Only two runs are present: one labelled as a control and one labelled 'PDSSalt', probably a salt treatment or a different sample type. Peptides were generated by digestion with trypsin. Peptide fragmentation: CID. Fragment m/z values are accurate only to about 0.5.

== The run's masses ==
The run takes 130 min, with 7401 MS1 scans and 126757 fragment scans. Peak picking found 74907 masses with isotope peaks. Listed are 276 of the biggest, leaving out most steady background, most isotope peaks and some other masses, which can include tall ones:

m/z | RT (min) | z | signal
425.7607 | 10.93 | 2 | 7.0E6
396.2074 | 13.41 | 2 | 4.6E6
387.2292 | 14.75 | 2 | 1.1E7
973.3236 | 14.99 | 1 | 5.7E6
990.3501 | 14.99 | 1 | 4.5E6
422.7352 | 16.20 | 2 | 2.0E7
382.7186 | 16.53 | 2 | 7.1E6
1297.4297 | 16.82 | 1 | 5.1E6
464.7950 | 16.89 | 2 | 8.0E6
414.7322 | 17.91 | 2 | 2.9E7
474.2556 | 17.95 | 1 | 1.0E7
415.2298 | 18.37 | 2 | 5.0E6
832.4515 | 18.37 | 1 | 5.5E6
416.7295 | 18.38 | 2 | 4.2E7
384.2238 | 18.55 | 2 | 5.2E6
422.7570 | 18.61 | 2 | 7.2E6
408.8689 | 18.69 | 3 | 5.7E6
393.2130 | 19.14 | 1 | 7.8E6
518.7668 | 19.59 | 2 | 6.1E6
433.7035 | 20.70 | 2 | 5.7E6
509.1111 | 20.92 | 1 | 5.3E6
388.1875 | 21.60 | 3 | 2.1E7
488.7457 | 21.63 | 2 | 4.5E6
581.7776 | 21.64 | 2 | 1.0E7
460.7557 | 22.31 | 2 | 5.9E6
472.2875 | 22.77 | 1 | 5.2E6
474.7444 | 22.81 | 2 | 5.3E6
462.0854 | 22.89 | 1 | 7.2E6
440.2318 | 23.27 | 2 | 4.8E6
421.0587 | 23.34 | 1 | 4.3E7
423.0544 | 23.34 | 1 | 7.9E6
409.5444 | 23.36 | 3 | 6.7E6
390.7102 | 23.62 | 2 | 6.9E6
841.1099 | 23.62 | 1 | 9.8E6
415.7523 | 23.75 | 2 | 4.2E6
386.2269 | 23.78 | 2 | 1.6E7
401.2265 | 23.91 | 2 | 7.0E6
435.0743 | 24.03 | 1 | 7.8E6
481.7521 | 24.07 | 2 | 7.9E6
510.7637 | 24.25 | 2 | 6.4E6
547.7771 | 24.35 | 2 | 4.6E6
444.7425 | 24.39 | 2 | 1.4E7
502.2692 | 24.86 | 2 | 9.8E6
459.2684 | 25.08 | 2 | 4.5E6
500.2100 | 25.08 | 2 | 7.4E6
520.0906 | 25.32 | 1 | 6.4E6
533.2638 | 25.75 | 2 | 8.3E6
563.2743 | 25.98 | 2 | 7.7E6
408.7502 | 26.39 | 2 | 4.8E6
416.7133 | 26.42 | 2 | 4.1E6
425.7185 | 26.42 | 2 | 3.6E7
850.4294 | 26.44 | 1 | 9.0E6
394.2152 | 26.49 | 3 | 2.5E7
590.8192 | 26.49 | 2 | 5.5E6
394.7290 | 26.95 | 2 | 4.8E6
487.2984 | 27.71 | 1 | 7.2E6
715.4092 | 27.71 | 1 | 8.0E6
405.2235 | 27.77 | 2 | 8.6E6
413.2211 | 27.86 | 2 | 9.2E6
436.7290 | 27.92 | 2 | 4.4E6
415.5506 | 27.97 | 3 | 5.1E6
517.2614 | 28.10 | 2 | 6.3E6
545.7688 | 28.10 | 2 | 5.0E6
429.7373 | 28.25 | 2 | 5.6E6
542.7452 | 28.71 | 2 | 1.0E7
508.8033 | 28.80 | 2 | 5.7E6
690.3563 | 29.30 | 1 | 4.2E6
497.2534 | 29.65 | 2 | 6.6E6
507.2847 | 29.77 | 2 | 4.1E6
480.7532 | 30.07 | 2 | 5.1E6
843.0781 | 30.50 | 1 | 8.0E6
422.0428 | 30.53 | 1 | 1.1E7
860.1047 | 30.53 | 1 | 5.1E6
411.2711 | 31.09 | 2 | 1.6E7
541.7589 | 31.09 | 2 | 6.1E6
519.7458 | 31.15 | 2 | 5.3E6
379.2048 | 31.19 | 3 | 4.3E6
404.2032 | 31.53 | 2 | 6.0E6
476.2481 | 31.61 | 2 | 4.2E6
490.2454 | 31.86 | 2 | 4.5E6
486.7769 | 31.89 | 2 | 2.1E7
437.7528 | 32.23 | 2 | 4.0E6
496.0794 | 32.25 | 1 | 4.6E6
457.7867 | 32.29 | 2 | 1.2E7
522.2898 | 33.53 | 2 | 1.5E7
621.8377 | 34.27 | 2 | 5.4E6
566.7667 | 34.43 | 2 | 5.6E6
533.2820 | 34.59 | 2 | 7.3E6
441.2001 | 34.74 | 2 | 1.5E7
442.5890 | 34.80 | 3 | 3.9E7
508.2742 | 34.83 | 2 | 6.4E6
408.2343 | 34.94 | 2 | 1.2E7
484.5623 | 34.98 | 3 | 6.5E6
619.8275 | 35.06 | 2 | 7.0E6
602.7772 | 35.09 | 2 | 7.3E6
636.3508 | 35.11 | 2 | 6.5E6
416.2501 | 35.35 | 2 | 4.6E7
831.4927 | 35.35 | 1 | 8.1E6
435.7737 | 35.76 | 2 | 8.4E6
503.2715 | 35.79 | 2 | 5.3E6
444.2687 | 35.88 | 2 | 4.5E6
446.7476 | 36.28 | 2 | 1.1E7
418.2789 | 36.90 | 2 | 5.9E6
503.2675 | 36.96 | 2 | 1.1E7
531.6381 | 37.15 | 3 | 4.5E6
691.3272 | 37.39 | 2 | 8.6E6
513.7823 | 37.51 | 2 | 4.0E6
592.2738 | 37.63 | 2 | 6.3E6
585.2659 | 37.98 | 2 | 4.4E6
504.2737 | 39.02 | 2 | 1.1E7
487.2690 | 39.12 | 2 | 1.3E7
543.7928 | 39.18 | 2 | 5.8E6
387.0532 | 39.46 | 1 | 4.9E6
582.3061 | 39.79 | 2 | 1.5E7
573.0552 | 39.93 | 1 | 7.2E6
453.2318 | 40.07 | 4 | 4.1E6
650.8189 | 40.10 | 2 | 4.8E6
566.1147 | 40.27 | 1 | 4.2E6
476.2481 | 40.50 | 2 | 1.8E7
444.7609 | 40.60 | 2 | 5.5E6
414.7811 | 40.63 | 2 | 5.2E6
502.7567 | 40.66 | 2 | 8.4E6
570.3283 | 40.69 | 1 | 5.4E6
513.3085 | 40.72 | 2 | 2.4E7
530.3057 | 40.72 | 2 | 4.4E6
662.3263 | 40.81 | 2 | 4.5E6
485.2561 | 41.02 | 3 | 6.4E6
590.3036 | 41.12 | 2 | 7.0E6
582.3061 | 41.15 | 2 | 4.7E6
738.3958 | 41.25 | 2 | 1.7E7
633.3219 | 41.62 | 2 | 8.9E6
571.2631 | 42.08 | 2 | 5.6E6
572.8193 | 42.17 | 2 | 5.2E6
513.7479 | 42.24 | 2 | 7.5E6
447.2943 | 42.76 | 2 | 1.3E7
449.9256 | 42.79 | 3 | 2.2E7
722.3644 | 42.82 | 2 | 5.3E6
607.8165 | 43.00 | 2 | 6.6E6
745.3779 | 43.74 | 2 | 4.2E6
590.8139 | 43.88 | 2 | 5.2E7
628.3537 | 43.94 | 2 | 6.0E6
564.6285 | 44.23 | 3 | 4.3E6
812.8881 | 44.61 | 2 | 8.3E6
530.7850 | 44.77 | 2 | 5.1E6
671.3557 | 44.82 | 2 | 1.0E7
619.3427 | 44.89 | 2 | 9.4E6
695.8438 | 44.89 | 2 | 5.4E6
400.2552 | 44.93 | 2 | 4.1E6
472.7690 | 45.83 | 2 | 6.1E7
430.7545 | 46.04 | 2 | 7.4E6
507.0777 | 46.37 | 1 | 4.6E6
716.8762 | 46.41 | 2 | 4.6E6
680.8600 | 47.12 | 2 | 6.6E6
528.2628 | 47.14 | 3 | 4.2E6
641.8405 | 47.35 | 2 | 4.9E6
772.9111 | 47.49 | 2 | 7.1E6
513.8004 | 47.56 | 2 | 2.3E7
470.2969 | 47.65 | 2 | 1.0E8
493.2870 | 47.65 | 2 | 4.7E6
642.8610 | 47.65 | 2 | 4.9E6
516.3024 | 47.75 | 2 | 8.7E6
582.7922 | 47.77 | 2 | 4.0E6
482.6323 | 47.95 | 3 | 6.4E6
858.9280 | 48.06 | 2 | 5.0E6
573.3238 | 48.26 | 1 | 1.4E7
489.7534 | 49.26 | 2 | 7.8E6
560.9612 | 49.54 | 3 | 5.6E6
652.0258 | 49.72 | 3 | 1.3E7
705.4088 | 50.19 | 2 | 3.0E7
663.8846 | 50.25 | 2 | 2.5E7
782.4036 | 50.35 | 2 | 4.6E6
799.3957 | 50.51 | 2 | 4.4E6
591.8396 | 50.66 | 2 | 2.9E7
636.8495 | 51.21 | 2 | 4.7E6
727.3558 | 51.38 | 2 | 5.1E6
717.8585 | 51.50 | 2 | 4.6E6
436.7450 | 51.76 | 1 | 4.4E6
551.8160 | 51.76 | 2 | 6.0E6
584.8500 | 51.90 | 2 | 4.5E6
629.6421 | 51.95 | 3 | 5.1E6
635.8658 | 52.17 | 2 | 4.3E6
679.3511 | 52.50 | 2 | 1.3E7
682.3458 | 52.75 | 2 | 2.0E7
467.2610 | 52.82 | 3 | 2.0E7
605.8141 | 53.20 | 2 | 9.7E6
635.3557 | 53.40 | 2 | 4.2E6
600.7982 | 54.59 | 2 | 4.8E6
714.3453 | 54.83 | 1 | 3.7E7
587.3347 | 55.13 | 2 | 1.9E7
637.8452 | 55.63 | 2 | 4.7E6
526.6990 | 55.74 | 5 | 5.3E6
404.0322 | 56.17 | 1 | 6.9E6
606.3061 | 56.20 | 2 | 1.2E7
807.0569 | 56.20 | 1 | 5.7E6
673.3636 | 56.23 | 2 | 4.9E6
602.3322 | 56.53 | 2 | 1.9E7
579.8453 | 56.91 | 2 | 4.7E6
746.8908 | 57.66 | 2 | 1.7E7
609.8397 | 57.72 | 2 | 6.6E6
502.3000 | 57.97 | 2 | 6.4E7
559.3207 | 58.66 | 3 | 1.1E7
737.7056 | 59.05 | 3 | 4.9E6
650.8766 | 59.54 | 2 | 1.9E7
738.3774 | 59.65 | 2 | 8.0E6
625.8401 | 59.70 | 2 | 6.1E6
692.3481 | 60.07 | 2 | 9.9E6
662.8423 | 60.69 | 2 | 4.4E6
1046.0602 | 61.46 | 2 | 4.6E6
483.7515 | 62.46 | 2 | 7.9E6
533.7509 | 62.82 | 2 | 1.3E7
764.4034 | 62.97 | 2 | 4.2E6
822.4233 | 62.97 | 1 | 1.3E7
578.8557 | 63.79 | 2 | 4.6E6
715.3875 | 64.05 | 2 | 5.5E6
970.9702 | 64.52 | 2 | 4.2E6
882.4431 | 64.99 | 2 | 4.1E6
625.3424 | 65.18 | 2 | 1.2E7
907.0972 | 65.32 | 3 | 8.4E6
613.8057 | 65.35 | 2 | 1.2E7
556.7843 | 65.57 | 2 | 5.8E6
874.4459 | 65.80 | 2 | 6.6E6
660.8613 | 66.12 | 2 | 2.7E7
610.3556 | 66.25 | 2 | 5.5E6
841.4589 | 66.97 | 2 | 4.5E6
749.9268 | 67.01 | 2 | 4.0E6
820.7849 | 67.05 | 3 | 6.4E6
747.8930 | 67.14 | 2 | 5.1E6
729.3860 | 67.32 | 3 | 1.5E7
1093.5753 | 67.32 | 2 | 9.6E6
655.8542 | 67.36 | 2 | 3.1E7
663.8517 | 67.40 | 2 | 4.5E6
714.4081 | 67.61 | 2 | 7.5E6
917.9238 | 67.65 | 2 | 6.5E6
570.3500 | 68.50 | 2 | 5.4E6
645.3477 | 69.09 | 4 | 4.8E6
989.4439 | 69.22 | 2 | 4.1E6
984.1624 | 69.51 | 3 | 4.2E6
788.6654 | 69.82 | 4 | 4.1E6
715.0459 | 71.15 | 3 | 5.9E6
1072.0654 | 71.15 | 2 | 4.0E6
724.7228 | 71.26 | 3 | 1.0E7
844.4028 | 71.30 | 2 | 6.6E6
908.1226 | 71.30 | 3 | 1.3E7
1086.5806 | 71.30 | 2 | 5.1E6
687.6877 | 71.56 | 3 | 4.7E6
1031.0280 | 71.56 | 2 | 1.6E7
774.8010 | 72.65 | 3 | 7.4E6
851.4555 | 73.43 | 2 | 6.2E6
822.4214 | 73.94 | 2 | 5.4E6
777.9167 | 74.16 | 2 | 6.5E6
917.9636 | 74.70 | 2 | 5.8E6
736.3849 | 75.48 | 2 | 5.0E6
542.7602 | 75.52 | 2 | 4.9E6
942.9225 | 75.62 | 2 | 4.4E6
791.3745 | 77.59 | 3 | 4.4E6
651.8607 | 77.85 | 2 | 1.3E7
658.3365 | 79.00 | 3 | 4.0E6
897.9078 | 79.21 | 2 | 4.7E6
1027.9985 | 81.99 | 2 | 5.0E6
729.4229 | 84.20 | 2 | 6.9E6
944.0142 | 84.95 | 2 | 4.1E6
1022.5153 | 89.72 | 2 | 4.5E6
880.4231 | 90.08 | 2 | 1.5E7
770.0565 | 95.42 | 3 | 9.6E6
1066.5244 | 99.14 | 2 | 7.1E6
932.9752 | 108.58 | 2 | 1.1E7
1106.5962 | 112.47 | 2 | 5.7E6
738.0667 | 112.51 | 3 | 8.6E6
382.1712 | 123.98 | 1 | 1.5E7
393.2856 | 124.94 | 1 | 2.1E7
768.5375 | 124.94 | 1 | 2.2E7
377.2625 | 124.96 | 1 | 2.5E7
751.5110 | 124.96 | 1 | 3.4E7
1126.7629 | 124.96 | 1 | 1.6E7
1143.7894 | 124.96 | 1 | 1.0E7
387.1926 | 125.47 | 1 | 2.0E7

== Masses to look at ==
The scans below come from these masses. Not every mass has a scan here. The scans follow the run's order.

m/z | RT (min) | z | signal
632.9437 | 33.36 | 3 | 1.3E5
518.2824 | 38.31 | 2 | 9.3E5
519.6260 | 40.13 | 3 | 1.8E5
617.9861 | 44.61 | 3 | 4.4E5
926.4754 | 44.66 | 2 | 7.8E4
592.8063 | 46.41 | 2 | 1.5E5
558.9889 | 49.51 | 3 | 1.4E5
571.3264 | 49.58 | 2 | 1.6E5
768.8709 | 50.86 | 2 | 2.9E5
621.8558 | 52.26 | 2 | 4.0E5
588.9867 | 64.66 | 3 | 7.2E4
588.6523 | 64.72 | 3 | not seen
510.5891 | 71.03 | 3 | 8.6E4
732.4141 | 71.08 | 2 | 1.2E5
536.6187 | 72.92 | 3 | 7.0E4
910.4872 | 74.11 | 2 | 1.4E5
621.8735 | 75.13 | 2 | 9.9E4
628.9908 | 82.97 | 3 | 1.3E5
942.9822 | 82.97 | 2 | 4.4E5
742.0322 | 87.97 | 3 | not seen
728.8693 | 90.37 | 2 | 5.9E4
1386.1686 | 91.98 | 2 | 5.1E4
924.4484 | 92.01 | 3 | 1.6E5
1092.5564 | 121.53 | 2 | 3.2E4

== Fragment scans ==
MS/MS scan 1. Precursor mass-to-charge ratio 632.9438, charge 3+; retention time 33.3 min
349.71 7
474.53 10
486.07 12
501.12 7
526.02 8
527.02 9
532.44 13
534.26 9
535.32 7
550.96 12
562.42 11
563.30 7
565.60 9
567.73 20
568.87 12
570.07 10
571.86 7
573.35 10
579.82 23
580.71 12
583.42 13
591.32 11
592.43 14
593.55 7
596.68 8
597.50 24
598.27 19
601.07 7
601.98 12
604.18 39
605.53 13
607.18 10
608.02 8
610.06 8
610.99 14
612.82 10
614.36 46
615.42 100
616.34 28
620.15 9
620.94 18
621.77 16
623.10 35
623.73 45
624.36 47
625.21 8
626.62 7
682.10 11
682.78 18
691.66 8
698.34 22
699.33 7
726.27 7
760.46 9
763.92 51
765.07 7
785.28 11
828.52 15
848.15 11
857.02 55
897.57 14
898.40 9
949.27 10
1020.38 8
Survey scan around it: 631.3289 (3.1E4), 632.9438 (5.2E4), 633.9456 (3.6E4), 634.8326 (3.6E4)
Peak labels:
- y6^2, 349.71
- b5, 534.26
- y10^2, 567.73
- y15^3, 571.86
- y16^3, 604.18
- y6, 698.34
- y6+i, 699.33
- y13^2, 763.92
- y7, 785.28
- y14^2, 828.52
- y15^2, 857.02
- b9, 949.27
Rank 1: SPGEYTQGEYSPSHAMR (secure)

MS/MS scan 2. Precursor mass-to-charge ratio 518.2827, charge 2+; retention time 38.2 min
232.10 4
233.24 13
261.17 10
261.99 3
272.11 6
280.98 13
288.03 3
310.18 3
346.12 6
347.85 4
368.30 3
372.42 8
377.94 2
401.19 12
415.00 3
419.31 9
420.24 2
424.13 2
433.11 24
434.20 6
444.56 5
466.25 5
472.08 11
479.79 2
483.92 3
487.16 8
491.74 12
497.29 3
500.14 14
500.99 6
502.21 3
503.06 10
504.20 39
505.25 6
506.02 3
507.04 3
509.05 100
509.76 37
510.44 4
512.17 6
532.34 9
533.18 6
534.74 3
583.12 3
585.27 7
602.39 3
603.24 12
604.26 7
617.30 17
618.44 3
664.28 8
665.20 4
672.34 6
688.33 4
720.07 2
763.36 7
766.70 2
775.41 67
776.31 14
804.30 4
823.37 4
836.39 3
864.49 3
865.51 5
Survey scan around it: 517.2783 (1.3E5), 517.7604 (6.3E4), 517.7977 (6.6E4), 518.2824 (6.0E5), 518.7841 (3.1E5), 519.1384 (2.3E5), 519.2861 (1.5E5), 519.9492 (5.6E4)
Peak labels:
- y2, 232.10
- a2, 233.24
- b2, 261.17
- y3, 346.12
- b4-H2O, 401.19
- b4, 419.31
- b4+i, 420.24
- y4, 433.11
- y4+i, 434.20
- y5-NH3, 487.16
- y5, 504.20
- y5+i, 505.25
- p-H2O^2, 509.05
- b5, 532.34
- b6-H2O, 585.27
- b6, 603.24
- y6, 617.30
- y6+i, 618.44
- b7-H2O, 672.34
- y7, 688.33
- y8, 775.41
- y8+i, 776.31
Rank 1: FLSALASNGR (secure)

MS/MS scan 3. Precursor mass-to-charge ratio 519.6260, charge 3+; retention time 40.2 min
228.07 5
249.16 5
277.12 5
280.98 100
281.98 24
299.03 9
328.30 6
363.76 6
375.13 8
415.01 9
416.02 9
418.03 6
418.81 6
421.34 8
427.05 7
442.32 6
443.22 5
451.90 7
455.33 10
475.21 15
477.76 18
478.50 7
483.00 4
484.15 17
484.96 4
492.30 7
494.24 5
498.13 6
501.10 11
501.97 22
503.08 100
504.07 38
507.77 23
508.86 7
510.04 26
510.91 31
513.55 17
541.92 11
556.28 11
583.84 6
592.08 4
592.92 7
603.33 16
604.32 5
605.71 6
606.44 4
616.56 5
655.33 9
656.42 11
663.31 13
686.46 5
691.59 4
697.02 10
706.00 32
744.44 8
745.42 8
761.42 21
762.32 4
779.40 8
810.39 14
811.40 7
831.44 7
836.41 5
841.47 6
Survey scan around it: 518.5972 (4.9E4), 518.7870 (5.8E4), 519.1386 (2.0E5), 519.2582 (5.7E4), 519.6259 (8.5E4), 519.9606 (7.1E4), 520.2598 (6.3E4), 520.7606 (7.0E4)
Peak labels:
- b7^2, 363.76
- b8^2, 421.34
- y8^2, 451.90
- y4, 475.21
- b9^2, 477.76
- b10^2, 541.92
- b5, 556.28
- y5, 603.33
- y5+i, 604.32
- b6, 655.33
- b12^2, 656.42
- b13-H2O^2, 697.02
- b13^2, 706.00
- y7, 831.44
- b8, 841.47
Rank 1: KNEAIVADLQTQVK (secure)

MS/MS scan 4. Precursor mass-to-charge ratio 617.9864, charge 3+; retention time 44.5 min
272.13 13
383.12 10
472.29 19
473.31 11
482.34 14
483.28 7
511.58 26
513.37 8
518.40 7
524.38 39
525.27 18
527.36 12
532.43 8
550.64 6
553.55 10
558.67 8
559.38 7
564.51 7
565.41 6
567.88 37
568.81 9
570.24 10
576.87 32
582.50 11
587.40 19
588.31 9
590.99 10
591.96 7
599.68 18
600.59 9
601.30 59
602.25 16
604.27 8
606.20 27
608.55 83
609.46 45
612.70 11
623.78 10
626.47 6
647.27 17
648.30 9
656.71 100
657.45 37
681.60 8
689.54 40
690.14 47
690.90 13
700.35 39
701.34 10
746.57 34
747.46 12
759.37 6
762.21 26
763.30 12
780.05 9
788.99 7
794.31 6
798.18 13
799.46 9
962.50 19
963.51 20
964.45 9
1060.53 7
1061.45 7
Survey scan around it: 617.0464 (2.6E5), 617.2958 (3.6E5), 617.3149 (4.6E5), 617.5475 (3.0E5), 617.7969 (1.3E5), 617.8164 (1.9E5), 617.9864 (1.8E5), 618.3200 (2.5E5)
Peak labels:
- y9^2, 472.29
- b10-H2O^2, 518.40
- b10^2, 527.36
- b11-H2O^2, 567.88
- b11^2, 576.87
- y5, 601.30
- y5+i, 602.25
- b12^2, 626.47
- y6, 700.35
- y6+i, 701.34
- b15-H2O^2, 780.05
- b15^2, 788.99
- b7, 794.31
- y7, 799.46
Rank 1: SSHIQLQDGSVVPLDEK (secure)

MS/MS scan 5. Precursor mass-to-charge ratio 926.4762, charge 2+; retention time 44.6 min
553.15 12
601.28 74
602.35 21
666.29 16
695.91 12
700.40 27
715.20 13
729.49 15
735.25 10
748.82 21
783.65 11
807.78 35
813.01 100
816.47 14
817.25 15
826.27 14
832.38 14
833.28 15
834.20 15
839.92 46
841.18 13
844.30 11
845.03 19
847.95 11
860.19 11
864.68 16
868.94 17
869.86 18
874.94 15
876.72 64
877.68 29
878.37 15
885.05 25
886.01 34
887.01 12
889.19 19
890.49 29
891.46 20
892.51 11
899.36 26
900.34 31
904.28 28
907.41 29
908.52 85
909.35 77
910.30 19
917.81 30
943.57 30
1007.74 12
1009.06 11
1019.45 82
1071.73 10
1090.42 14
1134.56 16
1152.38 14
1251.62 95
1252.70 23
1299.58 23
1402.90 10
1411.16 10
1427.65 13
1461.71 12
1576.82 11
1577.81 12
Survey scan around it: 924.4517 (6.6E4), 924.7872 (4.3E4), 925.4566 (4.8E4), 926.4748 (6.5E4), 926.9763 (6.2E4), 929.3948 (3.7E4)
Peak labels:
- b5, 553.15
- y5, 601.28
- y5+i, 602.35
- b6, 666.29
- y6, 700.40
- y15^2, 839.92
- p-H2O^2, 917.81
- y9, 943.57
- b11-H2O, 1134.56
- b11, 1152.38
- b12, 1251.62
- b12+i, 1252.70
- y12, 1299.58
- y13, 1427.65
- b14, 1461.71
- b15, 1576.82
- b15+i, 1577.81
Rank 1: SSHIQLQDGSVVPLDEK (secure)

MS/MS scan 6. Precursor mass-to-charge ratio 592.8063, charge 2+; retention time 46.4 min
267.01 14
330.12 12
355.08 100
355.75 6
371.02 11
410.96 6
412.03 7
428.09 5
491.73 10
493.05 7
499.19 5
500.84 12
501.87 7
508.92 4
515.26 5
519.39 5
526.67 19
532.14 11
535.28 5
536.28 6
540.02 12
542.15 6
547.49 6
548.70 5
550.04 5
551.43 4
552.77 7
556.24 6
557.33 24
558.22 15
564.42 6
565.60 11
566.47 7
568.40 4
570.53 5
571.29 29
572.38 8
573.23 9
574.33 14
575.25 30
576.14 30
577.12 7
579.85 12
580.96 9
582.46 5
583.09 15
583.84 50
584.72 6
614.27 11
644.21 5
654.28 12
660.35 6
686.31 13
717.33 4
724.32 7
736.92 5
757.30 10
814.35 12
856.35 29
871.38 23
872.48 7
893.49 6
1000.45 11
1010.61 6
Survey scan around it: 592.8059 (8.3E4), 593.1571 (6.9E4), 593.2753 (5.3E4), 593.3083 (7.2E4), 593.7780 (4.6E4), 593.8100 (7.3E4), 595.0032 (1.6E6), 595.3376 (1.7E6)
Peak labels:
- b4, 371.02
- b5, 428.09
- y9-H2O^2, 491.73
- b6, 499.19
- y9^2, 500.84
- y10^2, 536.28
- y4, 571.29
- y4+i, 572.38
- p-H2O^2, 583.84
- b7, 614.27
- y5, 686.31
- y6, 757.30
- y7, 814.35
- y8, 871.38
- y8+i, 872.48
- y9, 1000.45
Rank 1: IAEGGADPWLR (secure)

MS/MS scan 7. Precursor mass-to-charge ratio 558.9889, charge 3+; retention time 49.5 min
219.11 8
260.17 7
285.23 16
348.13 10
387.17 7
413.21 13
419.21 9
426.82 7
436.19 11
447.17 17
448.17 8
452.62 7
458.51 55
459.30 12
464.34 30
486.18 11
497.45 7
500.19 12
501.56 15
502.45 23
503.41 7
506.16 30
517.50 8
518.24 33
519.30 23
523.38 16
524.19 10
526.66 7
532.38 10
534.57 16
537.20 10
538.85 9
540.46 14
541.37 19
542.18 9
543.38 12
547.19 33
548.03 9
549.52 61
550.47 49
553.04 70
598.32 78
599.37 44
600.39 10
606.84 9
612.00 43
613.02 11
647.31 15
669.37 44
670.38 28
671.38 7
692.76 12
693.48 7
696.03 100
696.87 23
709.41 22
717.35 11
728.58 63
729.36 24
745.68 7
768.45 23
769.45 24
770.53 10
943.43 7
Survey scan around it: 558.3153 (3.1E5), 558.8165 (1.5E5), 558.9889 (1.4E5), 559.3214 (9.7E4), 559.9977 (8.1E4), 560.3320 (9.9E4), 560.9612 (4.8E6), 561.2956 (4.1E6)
Peak labels:
- b3, 285.23
- y3, 387.17
- b5-NH3, 436.19
- y13^3, 464.34
- y4, 486.18
- b10^2, 502.45
- y9^2, 506.16
- b6-H2O, 532.38
- p-H2O^3, 553.04
- y11^2, 612.00
- b7-H2O or y12^2, 647.31
- y13^2, 696.03
- y14^2, 745.68
- y7, 769.45
- y7+i, 770.53
Rank 1: QGVPAPDLKPGEVLVR (probable)

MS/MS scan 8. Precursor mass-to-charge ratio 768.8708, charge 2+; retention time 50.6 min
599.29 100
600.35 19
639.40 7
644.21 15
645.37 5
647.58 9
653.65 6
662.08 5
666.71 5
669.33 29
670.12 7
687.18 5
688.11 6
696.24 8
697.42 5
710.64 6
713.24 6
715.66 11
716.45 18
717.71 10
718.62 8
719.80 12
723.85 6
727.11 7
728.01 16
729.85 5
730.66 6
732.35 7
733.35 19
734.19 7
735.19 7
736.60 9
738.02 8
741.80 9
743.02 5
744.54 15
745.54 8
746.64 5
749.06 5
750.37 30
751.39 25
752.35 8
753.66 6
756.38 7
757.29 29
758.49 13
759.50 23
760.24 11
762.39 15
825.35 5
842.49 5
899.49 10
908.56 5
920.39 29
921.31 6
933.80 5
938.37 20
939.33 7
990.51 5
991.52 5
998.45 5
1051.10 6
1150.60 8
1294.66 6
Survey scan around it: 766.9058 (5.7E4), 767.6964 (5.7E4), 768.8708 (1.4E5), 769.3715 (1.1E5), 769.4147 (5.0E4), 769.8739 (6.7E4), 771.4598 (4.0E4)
Peak labels:
- y5, 599.29
- y5+i, 600.35
- b6-H2O, 644.21
- b6-H2O+i, 645.37
- b6, 662.08
- b7-H2O, 757.29
- b7-H2O+i, 758.49
- y6, 762.39
- b8-H2O, 920.39
- b8-H2O+i, 921.31
- b8, 938.37
- b8+i, 939.33
- y8, 990.51
- y9, 1150.60
- y11, 1294.66
Rank 1: ELGSC(cam)DLYPQNLK (secure)

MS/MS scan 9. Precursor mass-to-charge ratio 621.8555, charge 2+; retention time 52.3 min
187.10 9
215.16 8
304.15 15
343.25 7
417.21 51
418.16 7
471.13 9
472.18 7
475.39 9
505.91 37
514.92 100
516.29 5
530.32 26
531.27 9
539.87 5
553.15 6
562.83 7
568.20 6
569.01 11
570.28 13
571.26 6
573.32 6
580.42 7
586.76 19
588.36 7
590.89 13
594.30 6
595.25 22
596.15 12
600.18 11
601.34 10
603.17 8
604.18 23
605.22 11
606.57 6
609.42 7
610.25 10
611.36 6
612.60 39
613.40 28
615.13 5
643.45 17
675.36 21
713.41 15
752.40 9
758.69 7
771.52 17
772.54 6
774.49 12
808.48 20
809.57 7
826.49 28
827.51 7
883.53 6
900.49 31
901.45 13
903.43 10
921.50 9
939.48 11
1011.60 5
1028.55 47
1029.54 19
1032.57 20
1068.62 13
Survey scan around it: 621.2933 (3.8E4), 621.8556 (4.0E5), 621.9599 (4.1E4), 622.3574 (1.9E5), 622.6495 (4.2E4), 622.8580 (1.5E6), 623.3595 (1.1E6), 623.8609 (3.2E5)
Peak labels:
- a2, 187.10
- b2, 215.16
- y2, 304.15
- b3, 343.25
- y3, 417.21
- y3+i, 418.16
- y8-H2O^2, 505.91
- y8^2, 514.92
- y4, 530.32
- y4+i, 531.27
- b5, 600.18
- p-H2O^2, 612.60
- y5, 643.45
- b6, 713.41
- y6, 771.52
- y6+i, 772.54
- b7-H2O, 808.48
- b7, 826.49
- b7+i, 827.51
- y7-NH3, 883.53
- y7, 900.49
- y7+i, 901.45
- b8-H2O, 921.50
- b8, 939.48
- y8-NH3, 1011.60
- y8, 1028.55
- y8+i, 1029.54
- b9, 1068.62
Rank 1: TIQEQLLLER (secure)

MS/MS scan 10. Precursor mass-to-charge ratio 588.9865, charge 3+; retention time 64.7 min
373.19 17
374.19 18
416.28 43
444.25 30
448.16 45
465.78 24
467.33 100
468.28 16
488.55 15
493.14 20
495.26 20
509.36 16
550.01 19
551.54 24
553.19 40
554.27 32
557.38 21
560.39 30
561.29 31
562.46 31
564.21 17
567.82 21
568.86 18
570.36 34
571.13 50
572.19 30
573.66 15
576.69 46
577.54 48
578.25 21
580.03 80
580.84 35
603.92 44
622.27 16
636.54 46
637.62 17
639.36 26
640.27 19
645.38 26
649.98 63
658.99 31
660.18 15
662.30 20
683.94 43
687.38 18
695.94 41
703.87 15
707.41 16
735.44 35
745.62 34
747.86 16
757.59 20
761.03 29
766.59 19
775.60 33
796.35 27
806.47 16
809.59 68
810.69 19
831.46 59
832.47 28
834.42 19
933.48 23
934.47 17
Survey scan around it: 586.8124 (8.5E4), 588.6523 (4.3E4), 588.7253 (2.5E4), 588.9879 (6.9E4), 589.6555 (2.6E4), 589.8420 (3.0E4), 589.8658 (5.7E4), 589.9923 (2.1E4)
Peak labels:
- y3, 374.19
- y8^2, 465.78
- b9^2, 467.33
- b5, 509.36
- b10^2, 560.39
- y10^2, 571.13
- b11^2, 603.92
- b12^2, 639.36
- y6, 645.38
- b13^2, 695.94
- b14^2, 745.62
- b15^2, 809.59
- y7, 831.46
- y7+i, 832.47
- b8, 834.42
- b9, 933.48
- b9+i, 934.47
Rank 1: SGHNLDPLVWSALVQK selected as M+1 (secure)

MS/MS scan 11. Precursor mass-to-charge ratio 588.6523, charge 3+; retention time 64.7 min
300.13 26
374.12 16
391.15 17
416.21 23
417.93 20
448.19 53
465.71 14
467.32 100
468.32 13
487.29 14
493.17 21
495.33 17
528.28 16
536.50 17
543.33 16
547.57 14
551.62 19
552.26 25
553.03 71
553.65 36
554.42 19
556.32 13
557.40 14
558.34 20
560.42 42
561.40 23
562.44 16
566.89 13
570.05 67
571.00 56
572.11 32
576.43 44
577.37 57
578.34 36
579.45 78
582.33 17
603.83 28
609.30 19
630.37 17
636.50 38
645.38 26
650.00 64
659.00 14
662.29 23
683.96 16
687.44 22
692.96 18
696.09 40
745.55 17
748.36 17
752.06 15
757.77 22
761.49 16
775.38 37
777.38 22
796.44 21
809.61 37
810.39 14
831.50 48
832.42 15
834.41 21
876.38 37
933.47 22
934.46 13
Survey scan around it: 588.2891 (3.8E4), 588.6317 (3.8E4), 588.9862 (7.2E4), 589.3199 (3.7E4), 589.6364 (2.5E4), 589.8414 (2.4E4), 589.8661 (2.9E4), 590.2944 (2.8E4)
Peak labels:
- y3, 374.12
- b8^2, 417.93
- y8^2, 465.71
- b9^2, 467.32
- y4, 487.29
- y5, 558.34
- b10^2, 560.42
- b11^2, 603.83
- y6, 645.38
- b13^2, 696.09
- b14^2, 745.55
- b15^2, 809.61
- y7, 831.50
- y7+i, 832.42
- b8, 834.41
- b9, 933.47
- b9+i, 934.46
Rank 1: SGHNLDPLVWSALVQK (secure)

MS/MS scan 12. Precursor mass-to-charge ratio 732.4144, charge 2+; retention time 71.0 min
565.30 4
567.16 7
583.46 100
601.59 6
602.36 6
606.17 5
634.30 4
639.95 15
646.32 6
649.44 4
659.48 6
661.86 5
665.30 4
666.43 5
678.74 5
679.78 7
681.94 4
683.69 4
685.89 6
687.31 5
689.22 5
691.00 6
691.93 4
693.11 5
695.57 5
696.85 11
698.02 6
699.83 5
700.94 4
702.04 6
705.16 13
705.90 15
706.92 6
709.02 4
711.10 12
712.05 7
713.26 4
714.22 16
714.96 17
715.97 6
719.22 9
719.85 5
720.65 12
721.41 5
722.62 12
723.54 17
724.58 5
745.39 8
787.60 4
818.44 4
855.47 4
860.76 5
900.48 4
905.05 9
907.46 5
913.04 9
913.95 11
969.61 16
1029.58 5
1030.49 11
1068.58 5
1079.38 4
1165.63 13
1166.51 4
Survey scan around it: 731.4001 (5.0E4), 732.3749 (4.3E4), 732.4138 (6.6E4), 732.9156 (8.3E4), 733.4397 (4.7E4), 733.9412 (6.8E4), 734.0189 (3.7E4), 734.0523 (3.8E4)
Peak labels:
- y10^2, 583.46
- y11^2, 639.95
- y5, 646.32
- y12^2, 696.85
- b7, 719.22
- p-H2O^2, 723.54
- y6, 745.39
- b8, 818.44
- y9, 1068.58
- y10, 1165.63
- y10+i, 1166.51
Rank 1: ANLPPLLVNLEDR (probable)

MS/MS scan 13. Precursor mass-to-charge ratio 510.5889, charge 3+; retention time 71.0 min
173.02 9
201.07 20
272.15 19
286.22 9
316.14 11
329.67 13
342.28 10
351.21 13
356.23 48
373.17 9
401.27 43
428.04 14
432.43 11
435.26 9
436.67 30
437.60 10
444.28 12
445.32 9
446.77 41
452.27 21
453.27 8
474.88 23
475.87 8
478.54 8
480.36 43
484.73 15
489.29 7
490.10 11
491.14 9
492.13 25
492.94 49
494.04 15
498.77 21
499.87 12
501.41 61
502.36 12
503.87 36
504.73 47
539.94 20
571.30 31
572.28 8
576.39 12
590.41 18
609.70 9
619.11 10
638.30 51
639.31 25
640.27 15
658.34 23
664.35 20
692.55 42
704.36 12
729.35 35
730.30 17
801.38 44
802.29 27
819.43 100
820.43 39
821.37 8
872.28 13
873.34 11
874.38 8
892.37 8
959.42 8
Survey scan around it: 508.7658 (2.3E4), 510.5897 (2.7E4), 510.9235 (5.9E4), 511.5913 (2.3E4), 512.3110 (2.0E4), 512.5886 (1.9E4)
Peak labels:
- b2, 272.15
- b4^2, 286.22
- b5^2, 329.67
- y3, 351.21
- b6-H2O^2, 356.23
- y6^2, 401.27
- y4-NH3, 435.26
- y7^2, 436.67
- b7^2, 446.77
- y4, 452.27
- y4+i, 453.27
- y8^2, 480.36
- p-H2O^3, 504.73
- b8^2, 539.94
- b4, 571.30
- b4+i, 572.28
- b9^2, 590.41
- b10^2, 619.11
- y5, 638.30
- y5+i, 639.31
- b5, 658.34
- b11^2, 692.55
- b6, 729.35
- b6+i, 730.30
- y6, 801.38
- y6+i, 802.29
- y7, 872.28
- b7, 892.37
- y8, 959.42
Rank 1: RDWLSAYWTGFK (secure)

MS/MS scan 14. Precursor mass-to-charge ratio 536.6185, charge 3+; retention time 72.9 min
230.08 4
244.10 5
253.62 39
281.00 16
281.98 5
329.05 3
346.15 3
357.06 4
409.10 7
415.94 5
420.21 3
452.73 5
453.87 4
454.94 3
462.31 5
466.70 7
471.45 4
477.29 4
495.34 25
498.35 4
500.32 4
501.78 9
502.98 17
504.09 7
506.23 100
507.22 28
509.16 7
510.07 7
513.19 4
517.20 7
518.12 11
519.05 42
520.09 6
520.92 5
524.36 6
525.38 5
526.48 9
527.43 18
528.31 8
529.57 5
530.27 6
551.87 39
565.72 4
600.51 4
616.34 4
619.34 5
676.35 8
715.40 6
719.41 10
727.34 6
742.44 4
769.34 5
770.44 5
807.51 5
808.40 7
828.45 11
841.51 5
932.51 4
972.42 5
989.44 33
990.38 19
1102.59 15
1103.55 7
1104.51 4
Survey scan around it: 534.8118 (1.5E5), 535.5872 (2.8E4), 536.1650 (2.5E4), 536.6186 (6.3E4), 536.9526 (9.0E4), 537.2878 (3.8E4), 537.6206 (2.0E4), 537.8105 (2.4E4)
Peak labels:
- y2-H2O, 244.10
- y4^2, 253.62
- y3, 409.10
- y7^2, 420.21
- b8^2, 466.70
- y8^2, 477.29
- b9^2, 495.34
- y4, 506.23
- y4+i, 507.22
- b5, 526.48
- b10^2, 551.87
- y5, 619.34
- y6, 676.35
- y12^2, 719.41
- b7, 769.34
- b8, 932.51
- b9-NH3, 972.42
- b9, 989.44
- b9+i, 990.38
- b10, 1102.59
- b10+i, 1103.55
Rank 1: AVIELENYGLPFSR (secure)

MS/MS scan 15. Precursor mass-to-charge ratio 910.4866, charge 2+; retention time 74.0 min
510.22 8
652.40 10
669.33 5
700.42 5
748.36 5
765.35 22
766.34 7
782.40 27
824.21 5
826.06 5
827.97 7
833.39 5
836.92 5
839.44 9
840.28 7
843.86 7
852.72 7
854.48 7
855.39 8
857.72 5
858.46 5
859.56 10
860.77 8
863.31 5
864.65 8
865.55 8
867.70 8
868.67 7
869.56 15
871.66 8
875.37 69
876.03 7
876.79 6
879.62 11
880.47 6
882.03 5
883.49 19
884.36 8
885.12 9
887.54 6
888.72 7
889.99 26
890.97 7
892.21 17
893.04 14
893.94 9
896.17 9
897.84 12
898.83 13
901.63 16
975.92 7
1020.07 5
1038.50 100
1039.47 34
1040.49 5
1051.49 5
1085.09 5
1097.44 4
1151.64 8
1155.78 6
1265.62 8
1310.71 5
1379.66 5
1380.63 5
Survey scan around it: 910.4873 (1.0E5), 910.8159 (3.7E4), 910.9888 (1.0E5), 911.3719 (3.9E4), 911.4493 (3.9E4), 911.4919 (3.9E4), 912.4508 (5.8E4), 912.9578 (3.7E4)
Peak labels:
- y4, 510.22
- b6-NH3, 652.40
- b6, 669.33
- b7-NH3, 765.35
- b7-NH3+i, 766.34
- b7, 782.40
- p-H2O^2, 901.63
- y9, 1038.50
- y9+i, 1039.47
- y10, 1151.64
- y11, 1265.62
- b12, 1310.71
- y12, 1379.66
- y12+i, 1380.63
Rank 1: LIDVNNLPGNFIYATR (probable)

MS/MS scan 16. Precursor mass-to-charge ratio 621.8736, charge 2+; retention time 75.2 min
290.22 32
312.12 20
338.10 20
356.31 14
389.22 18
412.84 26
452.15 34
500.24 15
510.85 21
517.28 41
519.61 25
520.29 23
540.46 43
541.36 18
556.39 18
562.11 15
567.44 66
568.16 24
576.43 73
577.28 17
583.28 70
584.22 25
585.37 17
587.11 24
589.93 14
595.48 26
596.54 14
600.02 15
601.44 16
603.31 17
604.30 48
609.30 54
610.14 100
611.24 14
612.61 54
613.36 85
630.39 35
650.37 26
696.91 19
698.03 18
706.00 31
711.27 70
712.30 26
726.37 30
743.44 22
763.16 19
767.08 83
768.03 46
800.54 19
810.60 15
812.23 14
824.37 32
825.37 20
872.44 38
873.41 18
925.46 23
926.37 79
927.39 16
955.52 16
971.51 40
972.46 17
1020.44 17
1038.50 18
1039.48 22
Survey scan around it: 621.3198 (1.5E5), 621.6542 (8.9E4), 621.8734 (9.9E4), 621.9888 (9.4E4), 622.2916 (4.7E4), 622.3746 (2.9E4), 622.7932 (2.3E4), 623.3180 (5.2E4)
Peak labels:
- y3, 389.22
- b5, 500.24
- y4, 517.28
- p-H2O^2, 612.61
- y5, 630.39
- b7, 726.37
- y6, 743.44
- y7, 872.44
- y7+i, 873.41
- b9, 955.52
- y8, 971.51
- y8+i, 972.46
Rank 1: TGIVEILQTLR (secure)

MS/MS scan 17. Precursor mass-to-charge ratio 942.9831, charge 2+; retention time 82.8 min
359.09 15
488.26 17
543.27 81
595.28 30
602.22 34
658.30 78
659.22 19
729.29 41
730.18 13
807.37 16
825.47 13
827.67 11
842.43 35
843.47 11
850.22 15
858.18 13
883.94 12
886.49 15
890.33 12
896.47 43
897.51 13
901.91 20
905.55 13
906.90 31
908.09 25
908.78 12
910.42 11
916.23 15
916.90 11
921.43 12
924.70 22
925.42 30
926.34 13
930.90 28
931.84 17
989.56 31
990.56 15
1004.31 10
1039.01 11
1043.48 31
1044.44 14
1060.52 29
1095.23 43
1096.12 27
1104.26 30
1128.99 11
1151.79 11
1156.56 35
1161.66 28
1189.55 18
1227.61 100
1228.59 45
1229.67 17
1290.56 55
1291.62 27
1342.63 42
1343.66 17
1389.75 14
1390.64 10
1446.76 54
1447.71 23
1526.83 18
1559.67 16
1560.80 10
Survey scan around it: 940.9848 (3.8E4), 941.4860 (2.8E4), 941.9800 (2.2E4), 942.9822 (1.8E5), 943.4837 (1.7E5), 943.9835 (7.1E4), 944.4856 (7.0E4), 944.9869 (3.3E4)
Peak labels:
- y3, 359.09
- y5, 543.27
- b6, 595.28
- y6, 658.30
- y6+i, 659.22
- y7, 729.29
- y7+i, 730.18
- b8-H2O, 807.37
- b8, 825.47
- y8, 842.43
- y8+i, 843.47
- b9, 896.47
- b9+i, 897.51
- y9, 989.56
- y9+i, 990.56
- b10, 1043.48
- b10+i, 1044.44
- y10, 1060.52
- b11, 1156.56
- y11, 1189.55
- b12, 1227.61
- b12+i, 1228.59
- y12, 1290.56
- y12+i, 1291.62
- b13, 1342.63
- b13+i, 1343.66
- y13, 1389.75
- y13+i, 1390.64
- y14, 1446.76
- y14+i, 1447.71
- b15, 1526.83
- y15, 1559.67
- y15+i, 1560.80
Rank 1: DPILGVTEAFLADPSPDK (secure)

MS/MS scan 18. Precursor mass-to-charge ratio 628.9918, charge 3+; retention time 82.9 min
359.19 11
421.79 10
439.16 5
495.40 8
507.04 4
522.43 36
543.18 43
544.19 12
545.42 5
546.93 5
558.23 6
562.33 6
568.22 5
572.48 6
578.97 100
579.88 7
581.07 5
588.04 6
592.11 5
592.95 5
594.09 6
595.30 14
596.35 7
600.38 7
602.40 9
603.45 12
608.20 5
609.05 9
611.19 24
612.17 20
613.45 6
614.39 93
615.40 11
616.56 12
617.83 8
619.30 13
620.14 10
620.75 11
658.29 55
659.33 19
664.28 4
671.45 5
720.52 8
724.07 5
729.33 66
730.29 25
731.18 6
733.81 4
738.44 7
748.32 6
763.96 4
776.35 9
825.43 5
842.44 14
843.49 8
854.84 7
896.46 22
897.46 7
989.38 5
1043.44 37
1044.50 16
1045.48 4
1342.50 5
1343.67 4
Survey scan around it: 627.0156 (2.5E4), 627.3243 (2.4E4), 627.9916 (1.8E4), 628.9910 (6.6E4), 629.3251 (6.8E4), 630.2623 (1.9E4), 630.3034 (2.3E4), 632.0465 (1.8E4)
The same neutral mass as scan 17, at another charge and at about the same time. Recurring here: that scan's b9, b10, y3, y5, y6, y7, y8 and y9.
Peak labels:
- y3, 359.19
- y8^2, 421.79
- b4, 439.16
- y9^2, 495.40
- b10^2, 522.43
- y5, 543.18
- y5+i, 544.19
- b11^2, 578.97
- b6 or y11^2, 595.30
- b12^2, 614.39
- y6, 658.29
- y6+i, 659.33
- b14^2, 720.52
- y14^2, 724.07
- y7, 729.33
- y7+i, 730.29
- b15^2, 763.96
- y8, 842.44
- y8+i, 843.49
- b9, 896.46
- b9+i, 897.46
- y9, 989.38
- b10, 1043.44
- b10+i, 1044.50
Rank 1: DPILGVTEAFLADPSPDK (secure)

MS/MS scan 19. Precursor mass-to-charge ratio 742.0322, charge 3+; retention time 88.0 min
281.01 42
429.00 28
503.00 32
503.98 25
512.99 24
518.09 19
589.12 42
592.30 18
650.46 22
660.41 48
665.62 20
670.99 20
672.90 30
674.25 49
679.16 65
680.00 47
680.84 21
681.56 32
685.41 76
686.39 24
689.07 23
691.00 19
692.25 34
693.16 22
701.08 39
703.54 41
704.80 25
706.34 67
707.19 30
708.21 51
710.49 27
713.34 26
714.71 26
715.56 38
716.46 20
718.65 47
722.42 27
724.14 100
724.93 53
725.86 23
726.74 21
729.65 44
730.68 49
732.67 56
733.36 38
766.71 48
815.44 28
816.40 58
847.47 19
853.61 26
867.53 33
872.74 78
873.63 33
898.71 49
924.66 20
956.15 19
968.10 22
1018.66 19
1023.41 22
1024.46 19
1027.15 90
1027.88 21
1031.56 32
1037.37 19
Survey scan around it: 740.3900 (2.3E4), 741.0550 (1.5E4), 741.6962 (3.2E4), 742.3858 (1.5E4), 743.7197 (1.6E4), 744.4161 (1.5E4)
Peak labels:
- y4, 518.09
- y5, 589.12
- y11^2, 650.46
- b7-H2O, 722.42
- b16^2 or b8, 853.61
- b9, 924.66
- y9, 1023.41
- y18^2, 1027.15
- b10, 1037.37
Rank 1: AVPEDLDLALYGFTEADLDR selected as M+1 (uncertain)

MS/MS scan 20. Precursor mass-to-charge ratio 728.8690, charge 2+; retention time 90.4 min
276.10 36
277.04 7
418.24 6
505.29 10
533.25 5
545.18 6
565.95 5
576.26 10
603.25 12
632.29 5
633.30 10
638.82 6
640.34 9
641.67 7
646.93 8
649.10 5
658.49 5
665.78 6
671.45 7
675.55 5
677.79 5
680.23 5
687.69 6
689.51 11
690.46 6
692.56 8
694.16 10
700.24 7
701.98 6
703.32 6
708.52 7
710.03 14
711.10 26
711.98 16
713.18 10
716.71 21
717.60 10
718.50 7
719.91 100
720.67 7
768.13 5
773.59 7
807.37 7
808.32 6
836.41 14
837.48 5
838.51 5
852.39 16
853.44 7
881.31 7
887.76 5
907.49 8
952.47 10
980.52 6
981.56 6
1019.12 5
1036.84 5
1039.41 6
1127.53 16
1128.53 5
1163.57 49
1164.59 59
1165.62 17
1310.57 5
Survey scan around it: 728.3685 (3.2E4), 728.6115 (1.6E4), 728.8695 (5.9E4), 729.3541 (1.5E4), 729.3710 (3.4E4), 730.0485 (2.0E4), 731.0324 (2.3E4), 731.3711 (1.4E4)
Peak labels:
- y4, 418.24
- y5, 505.29
- y6, 576.26
- y7, 689.51
- y7+i, 690.46
- p-H2O^2, 719.91
- b6, 768.13
- y8, 852.39
- b7, 881.31
- b8, 952.47
- y9, 980.52
- b9, 1039.41
- y10, 1127.53
- y10+i, 1128.53
- b12, 1310.57
Rank 1: N(deam)DVFQYLASSLAK (probable)

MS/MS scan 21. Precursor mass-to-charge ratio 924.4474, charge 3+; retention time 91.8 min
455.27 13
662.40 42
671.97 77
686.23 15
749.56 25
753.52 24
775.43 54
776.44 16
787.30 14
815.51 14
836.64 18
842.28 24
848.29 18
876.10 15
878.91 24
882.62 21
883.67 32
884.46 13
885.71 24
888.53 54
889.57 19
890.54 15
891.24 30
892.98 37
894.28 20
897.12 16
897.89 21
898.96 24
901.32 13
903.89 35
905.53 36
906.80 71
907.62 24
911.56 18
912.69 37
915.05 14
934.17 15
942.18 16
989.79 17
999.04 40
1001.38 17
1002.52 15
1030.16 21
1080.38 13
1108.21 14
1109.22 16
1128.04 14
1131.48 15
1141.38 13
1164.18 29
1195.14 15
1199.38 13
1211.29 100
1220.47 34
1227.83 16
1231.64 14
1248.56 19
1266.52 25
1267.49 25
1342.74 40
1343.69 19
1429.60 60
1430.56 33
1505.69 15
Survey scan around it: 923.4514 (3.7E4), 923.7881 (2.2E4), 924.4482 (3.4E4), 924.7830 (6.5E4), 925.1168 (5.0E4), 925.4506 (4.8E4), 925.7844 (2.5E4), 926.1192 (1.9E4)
Peak labels:
- y6, 662.40
- y12^2, 671.97
- b7, 686.23
- y13^2, 753.52
- y7, 775.43
- y7+i, 776.44
- b16^2, 885.71
- y8, 888.53
- y8+i, 889.57
- b18^2, 999.04
- y19^2, 1108.21
- b22-H2O^2, 1211.29
- b22^2, 1220.47
- b12-H2O, 1248.56
- b12, 1266.52
- b12+i, 1267.49
- y12 or y24^2, 1342.74
- b13, 1429.60
- b13+i, 1430.56
- y13, 1505.69
Rank 1: SDGPSLEFTC(cam)TAYPDEILIDTLSVK (probable)

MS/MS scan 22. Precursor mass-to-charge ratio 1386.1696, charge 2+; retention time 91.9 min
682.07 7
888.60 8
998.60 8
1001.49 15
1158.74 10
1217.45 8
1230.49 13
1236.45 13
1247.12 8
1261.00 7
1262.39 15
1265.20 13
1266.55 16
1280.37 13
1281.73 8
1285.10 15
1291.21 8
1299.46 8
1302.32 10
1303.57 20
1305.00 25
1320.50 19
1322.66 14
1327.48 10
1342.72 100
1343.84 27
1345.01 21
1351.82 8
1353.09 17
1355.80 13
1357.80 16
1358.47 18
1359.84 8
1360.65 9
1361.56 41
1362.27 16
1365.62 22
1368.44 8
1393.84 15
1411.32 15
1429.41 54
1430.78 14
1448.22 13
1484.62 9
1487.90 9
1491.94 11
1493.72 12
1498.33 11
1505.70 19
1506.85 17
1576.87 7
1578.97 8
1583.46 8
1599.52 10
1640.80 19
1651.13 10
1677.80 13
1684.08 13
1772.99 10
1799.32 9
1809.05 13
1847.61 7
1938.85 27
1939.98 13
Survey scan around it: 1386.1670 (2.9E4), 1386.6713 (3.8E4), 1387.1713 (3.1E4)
Same neutral mass as scan 21, in a different charge state and at about the same time. Shared peaks include that scan's b12, b13, y8 and y13.
Peak labels:
- y8, 888.60
- y9, 1001.49
- b12, 1266.55
- y23^2, 1285.10
- y12, 1342.72
- y12+i, 1343.84
- b13, 1429.41
- y13, 1505.70
- y13+i, 1506.85
- y14, 1576.87
- y15, 1677.80
- y17, 1938.85
- y17+i, 1939.98
Rank 1: SDGPSLEFTC(cam)TAYPDEILIDTLSVK (probable)

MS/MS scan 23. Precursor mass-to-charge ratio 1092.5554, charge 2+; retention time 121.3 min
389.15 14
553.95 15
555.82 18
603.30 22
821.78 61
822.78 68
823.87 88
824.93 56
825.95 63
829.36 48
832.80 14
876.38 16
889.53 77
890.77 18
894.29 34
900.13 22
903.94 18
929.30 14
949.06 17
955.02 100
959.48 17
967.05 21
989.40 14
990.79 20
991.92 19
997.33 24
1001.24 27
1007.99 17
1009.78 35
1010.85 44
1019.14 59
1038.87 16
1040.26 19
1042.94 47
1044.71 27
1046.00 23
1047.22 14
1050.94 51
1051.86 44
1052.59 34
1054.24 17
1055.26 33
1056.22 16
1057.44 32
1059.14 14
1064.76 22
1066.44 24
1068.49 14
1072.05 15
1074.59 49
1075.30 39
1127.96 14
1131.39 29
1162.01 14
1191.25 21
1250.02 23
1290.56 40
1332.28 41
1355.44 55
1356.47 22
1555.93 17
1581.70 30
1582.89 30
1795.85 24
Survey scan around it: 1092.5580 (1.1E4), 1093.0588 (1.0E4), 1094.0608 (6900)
Peak labels:
- y4, 389.15
- y6, 603.30
- y8, 829.36
- b9-H2O, 876.38
- b9, 894.29
- b10, 1057.44
- y12, 1290.56
- b13, 1355.44
- b13+i, 1356.47
- b15, 1581.70
- b15+i, 1582.89
- b17, 1795.85
Rank 1: DVVGDTSGYYQGILLTLIGAE (probable)

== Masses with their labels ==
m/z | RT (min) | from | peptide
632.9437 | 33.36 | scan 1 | SPGEYTQGEYSPSHAMR
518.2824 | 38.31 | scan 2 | FLSALASNGR
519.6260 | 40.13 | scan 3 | KNEAIVADLQTQVK
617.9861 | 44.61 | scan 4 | SSHIQLQDGSVVPLDEK
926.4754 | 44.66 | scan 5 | SSHIQLQDGSVVPLDEK
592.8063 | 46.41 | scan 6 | IAEGGADPWLR
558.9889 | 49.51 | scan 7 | QGVPAPDLKPGEVLVR
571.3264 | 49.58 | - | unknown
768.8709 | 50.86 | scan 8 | ELGSC(cam)DLYPQNLK
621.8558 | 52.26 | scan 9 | TIQEQLLLER
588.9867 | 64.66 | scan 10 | SGHNLDPLVWSALVQK selected as M+1
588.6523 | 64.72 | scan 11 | SGHNLDPLVWSALVQK
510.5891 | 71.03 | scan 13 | RDWLSAYWTGFK
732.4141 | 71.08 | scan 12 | ANLPPLLVNLEDR
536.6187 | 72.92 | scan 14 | AVIELENYGLPFSR
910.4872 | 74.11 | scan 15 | LIDVNNLPGNFIYATR
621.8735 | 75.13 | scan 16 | TGIVEILQTLR
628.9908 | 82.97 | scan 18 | DPILGVTEAFLADPSPDK
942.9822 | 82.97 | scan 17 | DPILGVTEAFLADPSPDK
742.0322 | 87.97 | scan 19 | AVPEDLDLALYGFTEADLDR selected as M+1 (uncertain)
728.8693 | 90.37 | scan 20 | N(deam)DVFQYLASSLAK
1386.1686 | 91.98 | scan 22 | SDGPSLEFTC(cam)TAYPDEILIDTLSVK
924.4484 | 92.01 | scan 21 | SDGPSLEFTC(cam)TAYPDEILIDTLSVK
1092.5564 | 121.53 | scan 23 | DVVGDTSGYYQGILLTLIGAE